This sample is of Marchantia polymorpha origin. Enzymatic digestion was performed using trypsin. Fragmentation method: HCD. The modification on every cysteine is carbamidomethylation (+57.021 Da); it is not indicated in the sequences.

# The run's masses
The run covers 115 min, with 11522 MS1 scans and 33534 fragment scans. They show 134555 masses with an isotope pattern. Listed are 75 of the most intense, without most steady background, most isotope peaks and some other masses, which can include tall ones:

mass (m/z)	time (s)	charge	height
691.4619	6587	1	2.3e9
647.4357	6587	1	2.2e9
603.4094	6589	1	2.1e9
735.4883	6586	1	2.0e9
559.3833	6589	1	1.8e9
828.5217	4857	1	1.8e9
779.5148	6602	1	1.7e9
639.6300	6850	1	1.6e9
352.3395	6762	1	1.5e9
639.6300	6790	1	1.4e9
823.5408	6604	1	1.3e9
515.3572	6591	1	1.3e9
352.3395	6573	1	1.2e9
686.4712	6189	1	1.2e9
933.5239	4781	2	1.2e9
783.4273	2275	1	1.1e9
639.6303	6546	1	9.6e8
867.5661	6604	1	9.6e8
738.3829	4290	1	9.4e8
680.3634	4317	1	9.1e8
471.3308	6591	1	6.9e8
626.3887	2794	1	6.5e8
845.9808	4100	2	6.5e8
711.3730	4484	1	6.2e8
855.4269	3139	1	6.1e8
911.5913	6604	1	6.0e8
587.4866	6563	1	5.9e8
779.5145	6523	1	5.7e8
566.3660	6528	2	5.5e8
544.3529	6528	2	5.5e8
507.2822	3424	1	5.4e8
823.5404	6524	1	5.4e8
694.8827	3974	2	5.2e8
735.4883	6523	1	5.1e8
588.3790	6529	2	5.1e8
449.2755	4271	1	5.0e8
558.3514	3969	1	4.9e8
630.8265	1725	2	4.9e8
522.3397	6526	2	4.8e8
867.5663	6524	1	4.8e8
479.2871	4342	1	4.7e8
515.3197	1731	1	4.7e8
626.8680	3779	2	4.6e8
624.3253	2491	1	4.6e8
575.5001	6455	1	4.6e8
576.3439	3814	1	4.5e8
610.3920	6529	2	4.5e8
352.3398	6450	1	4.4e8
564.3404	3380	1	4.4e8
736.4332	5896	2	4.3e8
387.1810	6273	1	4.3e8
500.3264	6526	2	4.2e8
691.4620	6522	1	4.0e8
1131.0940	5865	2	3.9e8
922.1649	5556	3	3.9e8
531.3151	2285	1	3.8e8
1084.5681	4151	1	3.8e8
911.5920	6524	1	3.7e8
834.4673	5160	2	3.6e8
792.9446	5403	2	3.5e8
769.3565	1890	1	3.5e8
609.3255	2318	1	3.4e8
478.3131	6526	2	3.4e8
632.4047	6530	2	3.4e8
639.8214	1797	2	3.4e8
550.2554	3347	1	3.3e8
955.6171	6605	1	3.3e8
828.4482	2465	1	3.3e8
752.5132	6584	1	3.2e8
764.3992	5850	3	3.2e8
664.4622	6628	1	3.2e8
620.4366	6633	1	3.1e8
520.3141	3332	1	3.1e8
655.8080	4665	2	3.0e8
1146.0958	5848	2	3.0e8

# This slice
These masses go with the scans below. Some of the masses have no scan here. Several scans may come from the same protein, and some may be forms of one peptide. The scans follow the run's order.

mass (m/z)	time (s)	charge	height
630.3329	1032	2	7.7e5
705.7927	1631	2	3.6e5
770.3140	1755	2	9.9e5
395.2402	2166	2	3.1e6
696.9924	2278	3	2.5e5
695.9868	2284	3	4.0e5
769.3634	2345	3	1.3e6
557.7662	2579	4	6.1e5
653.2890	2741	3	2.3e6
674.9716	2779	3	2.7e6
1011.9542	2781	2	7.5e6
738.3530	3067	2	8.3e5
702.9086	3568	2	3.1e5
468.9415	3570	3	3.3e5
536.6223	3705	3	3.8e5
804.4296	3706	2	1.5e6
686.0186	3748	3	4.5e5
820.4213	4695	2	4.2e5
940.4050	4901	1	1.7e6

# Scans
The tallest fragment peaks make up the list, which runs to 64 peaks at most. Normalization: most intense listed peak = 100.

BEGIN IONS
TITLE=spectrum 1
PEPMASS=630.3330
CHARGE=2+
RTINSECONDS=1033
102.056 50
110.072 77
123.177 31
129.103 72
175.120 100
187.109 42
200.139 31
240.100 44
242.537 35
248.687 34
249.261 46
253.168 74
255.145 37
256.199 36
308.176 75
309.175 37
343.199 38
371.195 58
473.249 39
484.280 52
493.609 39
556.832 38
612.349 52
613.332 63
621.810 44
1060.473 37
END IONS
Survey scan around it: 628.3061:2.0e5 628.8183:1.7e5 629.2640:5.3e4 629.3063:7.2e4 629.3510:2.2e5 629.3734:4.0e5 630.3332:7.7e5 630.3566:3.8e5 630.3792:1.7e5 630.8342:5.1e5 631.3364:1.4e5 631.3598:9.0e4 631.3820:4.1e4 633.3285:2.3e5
Hits: none found

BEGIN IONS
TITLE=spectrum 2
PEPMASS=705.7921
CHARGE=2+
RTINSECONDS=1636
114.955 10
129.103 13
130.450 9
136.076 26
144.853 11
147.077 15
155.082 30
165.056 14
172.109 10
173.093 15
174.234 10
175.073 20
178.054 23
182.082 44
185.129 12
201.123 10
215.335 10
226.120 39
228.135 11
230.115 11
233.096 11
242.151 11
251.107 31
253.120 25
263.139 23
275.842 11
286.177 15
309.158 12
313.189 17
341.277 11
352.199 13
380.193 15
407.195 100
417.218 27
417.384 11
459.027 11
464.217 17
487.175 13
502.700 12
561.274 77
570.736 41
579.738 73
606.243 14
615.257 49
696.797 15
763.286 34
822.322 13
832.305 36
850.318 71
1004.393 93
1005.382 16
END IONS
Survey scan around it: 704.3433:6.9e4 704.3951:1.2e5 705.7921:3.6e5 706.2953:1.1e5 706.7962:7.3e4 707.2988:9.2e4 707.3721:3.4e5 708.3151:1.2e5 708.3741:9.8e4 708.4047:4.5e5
Hits:
  SSDDRSDSPGPGAY, 99%
Assignments: 182.082 y1+ +Y | 253.120 y2+ +A | 407.195 y4+ +PG | 464.217 y5+ +G | 561.274 y6+ +P | 175.073 b2+ +SS | 763.286 b7+ | 850.318 b8+ +S | 1004.393 b10+ +PG | 502.700 b10++ | 579.738 b12++ +PG | 615.257 b13++ +A | 832.305 b8-H2O+ | 570.736 b12-H2O++ | 606.243 b13-H2O++ | 147.077 a2+ | 822.322 a8+ | 696.797 parent-H2O++ | 155.082 int(PG) | 226.120 int(PGA) | 309.158 int(PGPG) | 380.193 int(PGPGA) | 136.076 Imm-Y

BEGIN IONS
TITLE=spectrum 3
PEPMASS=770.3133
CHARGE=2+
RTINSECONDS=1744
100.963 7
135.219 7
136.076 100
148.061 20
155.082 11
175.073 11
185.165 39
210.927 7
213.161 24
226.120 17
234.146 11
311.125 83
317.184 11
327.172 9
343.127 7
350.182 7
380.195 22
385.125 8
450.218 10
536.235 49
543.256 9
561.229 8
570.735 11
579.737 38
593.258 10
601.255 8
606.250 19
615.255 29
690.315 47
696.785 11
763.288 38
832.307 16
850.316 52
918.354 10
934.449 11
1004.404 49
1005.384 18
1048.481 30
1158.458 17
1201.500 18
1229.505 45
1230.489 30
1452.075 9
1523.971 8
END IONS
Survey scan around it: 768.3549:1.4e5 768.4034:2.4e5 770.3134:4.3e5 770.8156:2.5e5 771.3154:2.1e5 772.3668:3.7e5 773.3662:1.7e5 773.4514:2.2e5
Relative to scan 2, the neutral mass is about 129.04 Da heavier. Recurring here: that scan's b2+, b7+, b8+, b10+, b12++ and b13++. Shifted by that mass: scan 2's y1+ to 311.125 (y2+ here), y4+ to 536.235 (y5+ here), y5+ to 593.258 (y6+ here), y6+ to 690.315 (y7+ here).
Hits:
  SSDDRSDSPGPGAYE, 99%
Assignments: 148.061 y1+ +E | 311.125 y2+ +Y | 536.235 y5+ +PGA | 593.258 y6+ +G | 690.315 y7+ +P | 175.073 b2+ +SS | 561.229 b5+ +DDR | 763.288 b7+ +SD | 850.316 b8+ +S | 1004.404 b10+ +PG | 1158.458 b12+ +PG | 579.737 b12++ | 1229.505 b13+ +A | 615.255 b13++ | 696.785 b14++ +Y | 832.307 b8-H2O+ | 570.735 b12-H2O++ | 606.250 b13-H2O++ | 155.082 int(PG) | 226.120 int(PGA) | 380.195 int(PGPGA) | 543.256 int(PGPGAY) | 136.076 Imm-Y

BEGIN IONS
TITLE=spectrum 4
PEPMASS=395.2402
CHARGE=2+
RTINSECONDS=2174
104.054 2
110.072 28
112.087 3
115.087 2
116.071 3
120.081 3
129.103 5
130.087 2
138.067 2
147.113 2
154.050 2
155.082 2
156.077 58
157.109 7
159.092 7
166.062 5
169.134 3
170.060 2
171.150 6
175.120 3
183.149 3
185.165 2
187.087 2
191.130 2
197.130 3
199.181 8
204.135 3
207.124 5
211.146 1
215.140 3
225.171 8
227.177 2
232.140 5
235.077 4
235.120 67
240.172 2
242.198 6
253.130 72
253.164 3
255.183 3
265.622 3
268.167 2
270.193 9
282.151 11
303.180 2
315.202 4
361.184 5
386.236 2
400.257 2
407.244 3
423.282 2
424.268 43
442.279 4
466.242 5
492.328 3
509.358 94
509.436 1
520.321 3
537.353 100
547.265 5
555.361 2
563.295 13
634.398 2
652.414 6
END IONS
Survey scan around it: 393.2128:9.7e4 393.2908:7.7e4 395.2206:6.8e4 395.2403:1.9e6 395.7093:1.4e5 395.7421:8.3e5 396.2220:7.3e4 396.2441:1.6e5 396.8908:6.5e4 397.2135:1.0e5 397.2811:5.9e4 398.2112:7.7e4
Hits:
  RIPGIPH, 90%
Assignments: 156.077 y1+ +H | 253.130 y2+ +P | 270.193 b2+ +RI | 424.268 b4+ +PG | 537.353 b5+ +I | 138.067 y1-H2O+ | 235.120 y2-H2O+ | 253.164 b2-NH3+ | 407.244 b4-NH3+ | 520.321 b5-NH3+ | 242.198 a2+ | 509.358 a5+ | 386.236 parent-H2O++ | 155.082 int(PG) | 183.149 int(IP-CO) | 211.146 int(IP) | 268.167 int(IPG) | 110.072 Imm-H | 112.087 Imm-R-NH3

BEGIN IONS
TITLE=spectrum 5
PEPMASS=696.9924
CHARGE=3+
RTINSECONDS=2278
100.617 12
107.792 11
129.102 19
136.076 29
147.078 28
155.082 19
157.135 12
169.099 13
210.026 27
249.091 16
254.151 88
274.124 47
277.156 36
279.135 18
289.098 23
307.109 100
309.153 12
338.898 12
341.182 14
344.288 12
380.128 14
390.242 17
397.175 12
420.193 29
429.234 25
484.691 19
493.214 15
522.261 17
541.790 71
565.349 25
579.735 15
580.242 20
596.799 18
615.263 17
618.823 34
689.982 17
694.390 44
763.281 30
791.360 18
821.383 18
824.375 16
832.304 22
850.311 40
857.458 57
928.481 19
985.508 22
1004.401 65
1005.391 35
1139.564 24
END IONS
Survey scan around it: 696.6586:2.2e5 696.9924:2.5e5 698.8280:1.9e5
Hits:
  SSDDRSDSPGPGAYEVYRK isolated at M+3, 99%
Assignments: 565.349 y4+ | 694.390 y5+ +E | 857.458 y6+ +Y | 429.234 y6++ | 928.481 y7+ +A | 985.508 y8+ +G | 541.790 y9++ +P | 1139.564 y10+ +G | 618.823 y11++ +P | 763.281 b7+ | 850.311 b8+ +S | 1004.401 b10+ +PG | 579.735 b12++ +PG | 615.263 b13++ +A | 129.102 y1-H2O+ | 832.304 b8-H2O+ | 147.078 a2+ | 689.982 parent-H2O+++ | 155.082 int(PG) | 309.153 int(PGPG) | 136.076 Imm-Y | 580.242 b12++ M+1

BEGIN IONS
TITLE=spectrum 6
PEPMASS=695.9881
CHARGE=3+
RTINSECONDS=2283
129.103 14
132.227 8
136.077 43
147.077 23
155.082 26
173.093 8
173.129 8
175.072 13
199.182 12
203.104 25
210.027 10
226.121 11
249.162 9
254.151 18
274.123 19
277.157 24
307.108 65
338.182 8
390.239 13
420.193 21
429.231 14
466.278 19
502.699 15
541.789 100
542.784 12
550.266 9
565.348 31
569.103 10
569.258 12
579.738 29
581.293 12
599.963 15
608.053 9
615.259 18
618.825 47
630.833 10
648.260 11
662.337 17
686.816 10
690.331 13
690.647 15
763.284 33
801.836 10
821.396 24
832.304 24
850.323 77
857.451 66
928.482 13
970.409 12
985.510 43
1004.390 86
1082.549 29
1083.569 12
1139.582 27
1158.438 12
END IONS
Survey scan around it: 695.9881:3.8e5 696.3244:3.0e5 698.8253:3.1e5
Compared with scan 3, the neutral mass is about 546.33 Da heavier. Shared peaks include scan 3's b2+, b7+, b8+, b10+, b12++ and b13++. Moved by the same mass: that scan's y2+ to 857.451 (y6+ here), y5+ to 1082.549 (y9+ here), y6+ to 1139.582 (y10+ here).
Hits:
  SSDDRSDSPGPGAYEVYRK, 99%
Assignments: 466.278 y3+ +YRK | 565.348 y4+ +V | 857.451 y6+ +YE | 429.231 y6++ | 928.482 y7+ +A | 985.510 y8+ +G | 1082.549 y9+ +P | 541.789 y9++ | 1139.582 y10+ +G | 618.825 y11++ +P | 662.337 y12++ +S | 175.072 b2+ +SS | 648.260 b6+ | 763.284 b7+ +D | 850.323 b8+ +S | 1004.390 b10+ +PG | 502.699 b10++ | 579.738 b12++ +PG | 615.259 b13++ +A | 970.409 b18++ | 129.103 y1-H2O+ | 832.304 b8-H2O+ | 801.836 b16-H2O++ | 147.077 a2+ | 155.082 int(PG) | 136.077 Imm-Y

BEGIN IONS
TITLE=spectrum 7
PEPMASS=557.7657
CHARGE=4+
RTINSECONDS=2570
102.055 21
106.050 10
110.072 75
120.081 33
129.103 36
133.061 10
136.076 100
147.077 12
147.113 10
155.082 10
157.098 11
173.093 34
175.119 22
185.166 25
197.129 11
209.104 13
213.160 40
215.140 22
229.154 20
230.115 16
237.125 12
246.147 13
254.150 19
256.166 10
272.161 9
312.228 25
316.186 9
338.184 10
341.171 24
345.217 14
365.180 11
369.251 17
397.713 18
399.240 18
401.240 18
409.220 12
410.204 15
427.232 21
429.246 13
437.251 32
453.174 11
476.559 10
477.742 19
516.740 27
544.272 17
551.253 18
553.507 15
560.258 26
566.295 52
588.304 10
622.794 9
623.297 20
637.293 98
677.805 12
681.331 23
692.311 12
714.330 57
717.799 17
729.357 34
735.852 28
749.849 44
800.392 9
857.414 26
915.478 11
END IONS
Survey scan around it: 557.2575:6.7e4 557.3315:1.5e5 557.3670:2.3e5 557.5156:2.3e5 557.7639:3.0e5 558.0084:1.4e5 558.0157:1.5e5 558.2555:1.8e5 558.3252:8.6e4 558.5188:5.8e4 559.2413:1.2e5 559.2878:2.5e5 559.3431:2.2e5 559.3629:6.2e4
Hits:
  IRSSDDRSDSPGPGAYEVYR isolated at M+1, 99%
Assignments: 175.119 y1+ +R | 338.184 y2+ +Y | 437.251 y3+ +V | 566.295 y4+ +E | 729.357 y5+ +Y | 365.180 y5++ | 800.392 y6+ +A | 857.414 y7+ +G | 477.742 y8++ +P | 516.740 b9++ | 560.258 b10++ +S | 637.293 b12++ +PG | 714.330 b14++ +PG | 476.559 b14+++ | 749.849 b15++ +A | 427.232 b4-NH3+ | 551.253 b10-H2O++ | 155.082 int(PG) | 102.055 Imm-E | 136.076 Imm-Y

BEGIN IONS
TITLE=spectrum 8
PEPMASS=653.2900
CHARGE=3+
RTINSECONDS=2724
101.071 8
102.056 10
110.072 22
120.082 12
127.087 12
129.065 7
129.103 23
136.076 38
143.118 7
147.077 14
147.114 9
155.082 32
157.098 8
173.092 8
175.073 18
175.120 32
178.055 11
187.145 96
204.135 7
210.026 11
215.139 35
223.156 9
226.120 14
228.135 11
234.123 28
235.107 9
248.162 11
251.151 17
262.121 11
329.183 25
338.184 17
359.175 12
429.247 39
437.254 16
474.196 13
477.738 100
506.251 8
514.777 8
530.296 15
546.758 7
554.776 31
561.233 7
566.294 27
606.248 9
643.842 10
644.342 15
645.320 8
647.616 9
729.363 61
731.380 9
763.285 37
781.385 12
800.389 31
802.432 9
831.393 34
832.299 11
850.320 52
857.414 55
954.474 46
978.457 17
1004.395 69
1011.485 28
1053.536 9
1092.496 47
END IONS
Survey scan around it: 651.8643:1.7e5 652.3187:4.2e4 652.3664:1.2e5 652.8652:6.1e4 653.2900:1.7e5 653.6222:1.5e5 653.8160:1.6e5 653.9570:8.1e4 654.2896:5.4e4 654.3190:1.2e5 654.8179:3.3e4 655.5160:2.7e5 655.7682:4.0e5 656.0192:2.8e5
Relative to scan 6, the neutral mass is about 128.09 Da lighter. Shared peaks include scan 6's b2+, b7+, b8+ and b10+. Moved by the same mass: scan 6's y3+ to 338.184 (y2+ here), y4+ to 437.254 (y3+ here), y6+ to 729.363 (y5+ here), y7+ to 800.389 (y6+ here), y8+ to 857.414 (y7+ here).
Hits:
  SSDDRSDSPGPGAYEVYR, 99%
Assignments: 175.120 y1+ +R | 338.184 y2+ +Y | 437.254 y3+ +V | 566.294 y4+ +E | 729.363 y5+ +Y | 800.389 y6+ +A | 857.414 y7+ +G | 954.474 y8+ +P | 477.738 y8++ | 1011.485 y9+ +G | 506.251 y9++ | 554.776 y10++ +P | 175.073 b2+ +SS | 561.233 b5+ +DDR | 763.285 b7+ +SD | 850.320 b8+ +S | 474.196 b9++ +P | 1004.395 b10+ +G | 832.299 b8-H2O+ | 606.248 b13-H2O++ | 147.077 a2+ | 647.616 parent-NH3+++ | 101.071 int(GA-CO) | 127.087 int(PG-CO) | 129.065 int(GA) | 155.082 int(PG) | 226.120 int(PGA) | 235.107 int(AY) | 102.056 Imm-E | 136.076 Imm-Y

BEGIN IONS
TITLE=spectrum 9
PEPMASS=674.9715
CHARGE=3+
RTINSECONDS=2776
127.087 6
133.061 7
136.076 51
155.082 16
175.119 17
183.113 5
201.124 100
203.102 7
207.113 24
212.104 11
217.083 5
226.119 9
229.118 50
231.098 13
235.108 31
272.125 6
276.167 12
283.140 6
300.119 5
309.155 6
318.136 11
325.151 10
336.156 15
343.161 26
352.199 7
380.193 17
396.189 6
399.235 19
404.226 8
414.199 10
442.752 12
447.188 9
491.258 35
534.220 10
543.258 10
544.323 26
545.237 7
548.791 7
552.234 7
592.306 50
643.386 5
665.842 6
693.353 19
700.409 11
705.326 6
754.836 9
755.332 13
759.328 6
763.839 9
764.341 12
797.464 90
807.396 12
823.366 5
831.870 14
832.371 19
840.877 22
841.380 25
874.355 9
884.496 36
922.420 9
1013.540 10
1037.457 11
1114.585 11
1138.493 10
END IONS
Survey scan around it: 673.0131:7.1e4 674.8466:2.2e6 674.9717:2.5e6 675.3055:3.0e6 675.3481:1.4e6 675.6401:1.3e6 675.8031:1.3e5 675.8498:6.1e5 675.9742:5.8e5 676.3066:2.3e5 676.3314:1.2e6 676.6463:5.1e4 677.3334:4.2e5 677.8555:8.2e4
Hits:
  DLNPGPGAYTDDNTTSQTR, 99%
Assignments: 175.119 y1+ +R | 276.167 y2+ +T | 404.226 y3+ +Q | 491.258 y4+ +S | 592.306 y5+ +T | 693.353 y6+ +T | 807.396 y7+ +N | 922.420 y8+ +D | 1037.457 y9+ +D | 1138.493 y10+ +T | 763.839 y14++ | 840.877 y16++ +PG | 229.118 b2+ +DL | 343.161 b3+ +N | 754.836 y14-H2O++ | 755.332 y14-NH3++ | 831.870 y16-H2O++ | 832.371 y16-NH3++ | 325.151 b3-H2O+ | 705.326 b8-NH3+ | 201.124 a2+ | 127.087 int(PG-CO) | 155.082 int(PG) | 203.102 int(TT) | 212.104 int(NP) | 217.083 int(TD) | 226.119 int(PGA) | 283.140 int(GPGA) | 309.155 int(PGPG) | 380.193 int(PGPGA) | 543.258 int(PGPGAY) | 136.076 Imm-Y | 764.341 y14++ M+1 | 841.380 y16++ M+1
Further peaks fit a co-eluting peptide: YATESPGVGGALAR (2+, m/z 674.85): 235.108 b2+ | 336.156 b3+ | 544.323 y6+ | 552.234 b5+ | 643.386 y7+ | 700.409 y8+ | 797.464 y9+ | 884.496 y10+ | 1013.540 y11+ | 1114.585 y12+

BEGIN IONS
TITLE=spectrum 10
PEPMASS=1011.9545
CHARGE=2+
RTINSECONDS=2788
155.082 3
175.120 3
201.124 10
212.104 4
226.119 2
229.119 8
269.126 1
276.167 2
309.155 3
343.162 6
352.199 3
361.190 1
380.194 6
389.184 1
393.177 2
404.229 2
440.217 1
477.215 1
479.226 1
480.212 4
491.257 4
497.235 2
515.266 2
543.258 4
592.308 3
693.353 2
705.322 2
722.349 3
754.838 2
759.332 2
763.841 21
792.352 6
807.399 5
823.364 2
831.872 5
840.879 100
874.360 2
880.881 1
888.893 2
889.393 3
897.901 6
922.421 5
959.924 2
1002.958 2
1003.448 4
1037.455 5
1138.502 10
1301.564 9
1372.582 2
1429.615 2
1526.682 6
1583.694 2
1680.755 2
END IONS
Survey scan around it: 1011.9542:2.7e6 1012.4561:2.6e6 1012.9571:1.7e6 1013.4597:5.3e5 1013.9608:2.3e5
The same neutral mass as scan 9, in a different charge state and at about the same time. Shared peaks include that scan's y5+, y6+, y7+, y8+, y9+, y10+, y14++ and y16++.
Hits:
  DLNPGPGAYTDDNTTSQTR, 99%
Assignments: 175.120 y1+ +R | 276.167 y2+ +T | 404.229 y3+ +Q | 491.257 y4+ +S | 592.308 y5+ +T | 693.353 y6+ +T | 807.399 y7+ +N | 922.421 y8+ +D | 1037.455 y9+ +D | 1138.502 y10+ +T | 1301.564 y11+ +Y | 1429.615 y13+ +GA | 1526.682 y14+ +P | 763.841 y14++ | 1583.694 y15+ +G | 792.352 y15++ | 1680.755 y16+ +P | 840.879 y16++ | 897.901 y17++ +N | 229.119 b2+ +DL | 343.162 b3+ +N | 440.217 b4+ +P | 497.235 b5+ +G | 722.349 b8+ +PGA | 754.838 y14-H2O++ | 831.872 y16-H2O++ | 888.893 y17-H2O++ | 889.393 y17-NH3++ | 479.226 b5-H2O+ | 480.212 b5-NH3+ | 705.322 b8-NH3+ | 201.124 a2+ | 1002.958 parent-H2O++ | 1003.448 parent-NH3++ | 155.082 int(PG) | 212.104 int(NP) | 226.119 int(PGA) | 269.126 int(NPG) | 309.155 int(PGPG) | 380.194 int(PGPGA) | 389.184 int(PGAY) | 393.177 int(GAYT) | 543.258 int(PGPGAY)

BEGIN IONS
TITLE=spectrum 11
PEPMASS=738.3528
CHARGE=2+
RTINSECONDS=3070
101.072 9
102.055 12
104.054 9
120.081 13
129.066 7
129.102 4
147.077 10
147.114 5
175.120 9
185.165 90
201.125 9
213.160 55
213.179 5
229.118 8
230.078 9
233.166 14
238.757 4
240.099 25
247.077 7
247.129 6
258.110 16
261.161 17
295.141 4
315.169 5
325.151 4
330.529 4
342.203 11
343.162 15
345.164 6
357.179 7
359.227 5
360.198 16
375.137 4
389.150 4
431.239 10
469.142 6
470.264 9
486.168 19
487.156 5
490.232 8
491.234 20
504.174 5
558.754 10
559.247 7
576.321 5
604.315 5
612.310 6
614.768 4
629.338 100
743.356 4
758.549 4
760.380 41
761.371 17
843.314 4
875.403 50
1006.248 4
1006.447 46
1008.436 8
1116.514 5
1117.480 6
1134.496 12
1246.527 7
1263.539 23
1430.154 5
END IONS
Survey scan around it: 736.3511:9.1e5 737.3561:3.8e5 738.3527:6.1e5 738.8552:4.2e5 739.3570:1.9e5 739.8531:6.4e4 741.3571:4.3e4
Hits:
  IVEQMDMPTAGQR, 99%
Assignments: 175.120 y1+ +R | 360.198 y3+ +GQ | 431.239 y4+ +A | 629.338 y6+ +PT | 315.169 y6++ | 760.380 y7+ +M | 875.403 y8+ +D | 1006.447 y9+ +M | 1134.496 y10+ +Q | 1263.539 y11+ +E | 213.160 b2+ +IV | 342.203 b3+ +E | 470.264 b4+ +Q | 1116.514 b10+ | 612.310 y6-NH3+ | 743.356 y7-NH3+ | 1117.480 y10-NH3+ | 558.754 y10-H2O++ | 559.247 y10-NH3++ | 1246.527 y11-NH3+ | 185.165 a2+ | 129.066 int(AG) | 201.125 int(VE-CO) | 229.118 int(VE) | 240.099 int(EQ-H2O) | 247.077 int(MD) | 258.110 int(EQ) | 357.179 int(VEQ) | 375.137 int(QMD) | 389.150 int(EQM) | 504.174 int(EQMD) | 101.072 Imm-Q | 102.055 Imm-E | 104.054 Imm-M

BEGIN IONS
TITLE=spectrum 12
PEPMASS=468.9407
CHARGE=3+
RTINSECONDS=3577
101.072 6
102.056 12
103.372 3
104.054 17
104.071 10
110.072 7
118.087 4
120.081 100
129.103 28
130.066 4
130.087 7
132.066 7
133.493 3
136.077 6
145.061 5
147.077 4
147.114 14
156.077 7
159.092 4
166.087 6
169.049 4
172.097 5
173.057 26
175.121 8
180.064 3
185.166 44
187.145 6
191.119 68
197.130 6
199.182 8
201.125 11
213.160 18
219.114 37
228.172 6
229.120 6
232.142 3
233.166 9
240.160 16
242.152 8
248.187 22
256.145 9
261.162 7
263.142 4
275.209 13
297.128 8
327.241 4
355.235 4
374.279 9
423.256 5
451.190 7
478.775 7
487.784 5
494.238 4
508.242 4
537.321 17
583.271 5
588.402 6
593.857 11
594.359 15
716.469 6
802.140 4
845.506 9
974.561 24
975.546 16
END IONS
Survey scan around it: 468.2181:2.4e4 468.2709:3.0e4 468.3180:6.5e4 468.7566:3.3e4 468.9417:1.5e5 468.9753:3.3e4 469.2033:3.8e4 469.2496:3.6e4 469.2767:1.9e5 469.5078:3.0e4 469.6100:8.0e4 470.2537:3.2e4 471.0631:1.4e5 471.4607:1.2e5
Hits:
  AFLVEEQTIVKK, 99%
Assignments: 147.114 y1+ +K | 275.209 y2+ +K | 374.279 y3+ +V | 588.402 y5+ +TI | 716.469 y6+ +Q | 845.506 y7+ +E | 423.256 y7++ | 974.561 y8+ +E | 487.784 y8++ | 537.321 y9++ +V | 593.857 y10++ +L | 219.114 b2+ +AF | 129.103 y1-H2O+ | 130.087 y1-NH3+ | 478.775 y8-H2O++ | 191.119 a2+ | 185.166 int(LV-CO) | 201.125 int(VE-CO) | 213.160 int(LV) | 228.172 int(VK) | 229.120 int(VE) | 233.166 int(FL-CO) | 261.162 int(FL) | 101.072 Imm-Q | 102.056 Imm-E | 120.081 Imm-F | 594.359 y10++ M+1

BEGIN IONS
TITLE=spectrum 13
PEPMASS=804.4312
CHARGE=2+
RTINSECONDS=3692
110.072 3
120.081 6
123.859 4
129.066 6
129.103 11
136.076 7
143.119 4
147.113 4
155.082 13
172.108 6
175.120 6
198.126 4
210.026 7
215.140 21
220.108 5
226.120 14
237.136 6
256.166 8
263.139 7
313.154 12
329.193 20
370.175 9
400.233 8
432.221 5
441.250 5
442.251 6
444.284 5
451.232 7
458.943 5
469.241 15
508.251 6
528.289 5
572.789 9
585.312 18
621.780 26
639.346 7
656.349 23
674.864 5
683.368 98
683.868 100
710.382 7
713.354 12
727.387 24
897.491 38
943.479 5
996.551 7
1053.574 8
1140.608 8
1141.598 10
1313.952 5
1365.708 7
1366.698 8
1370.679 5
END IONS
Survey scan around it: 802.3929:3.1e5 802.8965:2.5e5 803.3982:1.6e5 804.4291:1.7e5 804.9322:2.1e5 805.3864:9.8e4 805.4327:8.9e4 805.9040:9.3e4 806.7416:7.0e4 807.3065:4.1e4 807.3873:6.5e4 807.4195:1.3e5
Hits:
  EIPGASGVGLAAGGAAPGR, 99%
Assignments: 175.120 y1+ +R | 329.193 y3+ +PG | 400.233 y4+ +A | 528.289 y6+ +GA | 585.312 y7+ +G | 656.349 y8+ +A | 727.387 y9+ +A | 897.491 y11+ +GL | 996.551 y12+ +V | 1053.574 y13+ +G | 1140.608 y14+ +S | 1365.708 y17+ +PGA | 683.368 y17++ | 215.140 a2+ | 129.066 int(GA) | 155.082 int(PG) | 226.120 int(PGA) | 256.166 int(LAA) | 313.154 int(PGAS) | 370.175 int(PGASG) | 469.241 int(PGASGV) | 683.868 y17++ M+1

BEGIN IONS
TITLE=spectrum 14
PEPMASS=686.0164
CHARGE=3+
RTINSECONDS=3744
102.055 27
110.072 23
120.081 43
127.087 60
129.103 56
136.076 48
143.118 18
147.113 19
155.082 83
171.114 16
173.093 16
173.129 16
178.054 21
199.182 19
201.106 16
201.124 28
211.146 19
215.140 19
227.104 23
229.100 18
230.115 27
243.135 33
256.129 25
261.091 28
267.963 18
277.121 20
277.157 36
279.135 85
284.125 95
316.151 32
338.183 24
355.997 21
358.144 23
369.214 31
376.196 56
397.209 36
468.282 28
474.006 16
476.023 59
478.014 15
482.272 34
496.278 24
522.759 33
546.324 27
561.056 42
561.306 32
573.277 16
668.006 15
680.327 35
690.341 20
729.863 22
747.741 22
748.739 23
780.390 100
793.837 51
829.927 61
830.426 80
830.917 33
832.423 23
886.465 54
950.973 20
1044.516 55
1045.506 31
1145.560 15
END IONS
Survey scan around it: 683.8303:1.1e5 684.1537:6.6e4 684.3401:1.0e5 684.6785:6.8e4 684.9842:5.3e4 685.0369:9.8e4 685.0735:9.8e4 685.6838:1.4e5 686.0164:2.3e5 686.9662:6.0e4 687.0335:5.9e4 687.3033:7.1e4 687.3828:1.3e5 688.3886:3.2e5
Hits:
  GPELVTVDVTPDKNVDGSGR isolated at M+1, 99%
Assignments: 376.196 y4+ | 832.423 y8+ | 1044.516 y10+ +PD | 522.759 y10++ | 1145.560 y11+ +T | 573.277 y11++ | 680.327 y13++ +DV | 729.863 y14++ +V | 780.390 y15++ +T | 829.927 y16++ +V | 886.465 y17++ +L | 155.082 b2+ +GP | 284.125 b3+ +E | 397.209 b4+ +L | 496.278 b5+ +V | 127.087 a2+ | 256.129 a3+ | 369.214 a4+ | 468.282 a5+ | 316.151 int(TVD) | 102.055 Imm-E | 830.426 y16++ M+1

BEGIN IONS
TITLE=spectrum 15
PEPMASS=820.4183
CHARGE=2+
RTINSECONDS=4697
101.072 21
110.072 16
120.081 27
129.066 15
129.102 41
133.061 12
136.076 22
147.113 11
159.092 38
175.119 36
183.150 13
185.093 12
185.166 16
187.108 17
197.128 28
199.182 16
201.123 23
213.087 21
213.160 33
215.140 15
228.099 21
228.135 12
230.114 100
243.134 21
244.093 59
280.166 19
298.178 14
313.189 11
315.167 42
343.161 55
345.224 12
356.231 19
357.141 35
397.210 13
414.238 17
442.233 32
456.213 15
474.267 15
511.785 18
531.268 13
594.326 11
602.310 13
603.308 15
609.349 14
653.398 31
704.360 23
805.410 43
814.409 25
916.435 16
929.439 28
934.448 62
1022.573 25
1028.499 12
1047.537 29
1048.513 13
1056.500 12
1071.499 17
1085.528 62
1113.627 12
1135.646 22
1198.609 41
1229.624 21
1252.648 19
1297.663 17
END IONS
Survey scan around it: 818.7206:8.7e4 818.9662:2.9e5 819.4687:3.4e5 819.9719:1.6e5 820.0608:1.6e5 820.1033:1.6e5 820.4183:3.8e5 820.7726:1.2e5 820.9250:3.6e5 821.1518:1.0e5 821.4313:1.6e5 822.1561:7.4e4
Hits:
  AGDVVLGVDGYQFTAK, 99%
Assignments: 147.113 y1+ +K | 594.326 y5+ | 814.409 y7+ +GY | 929.439 y8+ +D | 1028.499 y9+ +V | 1085.528 y10+ +G | 1198.609 y11+ +L | 129.066 b2+ +AG | 244.093 b3+ +D | 343.161 b4+ +V | 442.233 b5+ +V | 129.102 y1-H2O+ | 201.123 y2-NH3+ | 456.213 y8-H2O++ | 101.072 a2+ | 315.167 a4+ | 414.238 a5+ | 120.081 Imm-F | 136.076 Imm-Y

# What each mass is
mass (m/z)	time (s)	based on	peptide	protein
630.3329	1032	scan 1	unassigned	-
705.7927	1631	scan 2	SSDDRSDSPGPGAY	Uncharacterized protein (A0A176W700)
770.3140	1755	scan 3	SSDDRSDSPGPGAYE	Uncharacterized protein (A0A176W700)
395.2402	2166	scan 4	RIPGIPH	60S ribosomal protein L34 (A0A176WNY9)
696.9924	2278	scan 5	SSDDRSDSPGPGAYEVYRK isolated at M+3	Uncharacterized protein (A0A176W700)
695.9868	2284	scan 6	SSDDRSDSPGPGAYEVYRK	Uncharacterized protein (A0A176W700)
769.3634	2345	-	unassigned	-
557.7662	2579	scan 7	IRSSDDRSDSPGPGAYEVYR isolated at M+1	Uncharacterized protein (A0A176W700)
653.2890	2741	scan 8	SSDDRSDSPGPGAYEVYR	Uncharacterized protein (A0A176W700)
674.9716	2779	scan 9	DLNPGPGAYTDDNTTSQTR	Uncharacterized protein (A0A176W700)
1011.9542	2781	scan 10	DLNPGPGAYTDDNTTSQTR	Uncharacterized protein (A0A176W700)
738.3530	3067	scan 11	IVEQMDMPTAGQR	RNA helicase (A0A176WGC9)
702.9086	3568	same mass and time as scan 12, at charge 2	AFLVEEQTIVKK	60S ribosomal protein L34 (A0A176WNY9)
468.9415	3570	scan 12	AFLVEEQTIVKK	60S ribosomal protein L34 (A0A176WNY9)
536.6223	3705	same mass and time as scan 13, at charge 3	EIPGASGVGLAAGGAAPGR	RNA helicase (A0A176WGC9)
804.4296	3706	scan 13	EIPGASGVGLAAGGAAPGR	RNA helicase (A0A176WGC9)
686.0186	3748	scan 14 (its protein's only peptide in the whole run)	GPELVTVDVTPDKNVDGSGR isolated at M+1	PDZ domain-containing protein (A0A176VFF8) (rests on one peptide)
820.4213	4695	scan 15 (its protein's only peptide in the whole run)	AGDVVLGVDGYQFTAK	PDZ domain-containing protein (A0A176VFF8) (rests on one peptide)
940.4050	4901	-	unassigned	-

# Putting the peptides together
- Scans 2, 3, 5, 6, 7, 8, 9 and 10: 6 peptides of Uncharacterized protein (AXG93_684s1270, A0A176W700). These scans cover residues 192-212 and 232-250 of its 290 residues.
- Scans 4 and 12: 2 peptides of 60S ribosomal protein L34 (AXG93_1593s1540, A0A176WNY9). These scans cover residues 93-99 and 137-148 of its 165 residues.
- Scans 11 and 13: 2 peptides of RNA helicase (AXG93_3384s1470, A0A176WGC9). These scans cover residues 92-110 and 303-315 of its 586 residues.
- Scans 14 and 15: 2 peptides of PDZ domain-containing protein (AXG93_1847s1530, A0A176VFF8). These scans cover residues 453-468 and 494-513 of its 668 residues.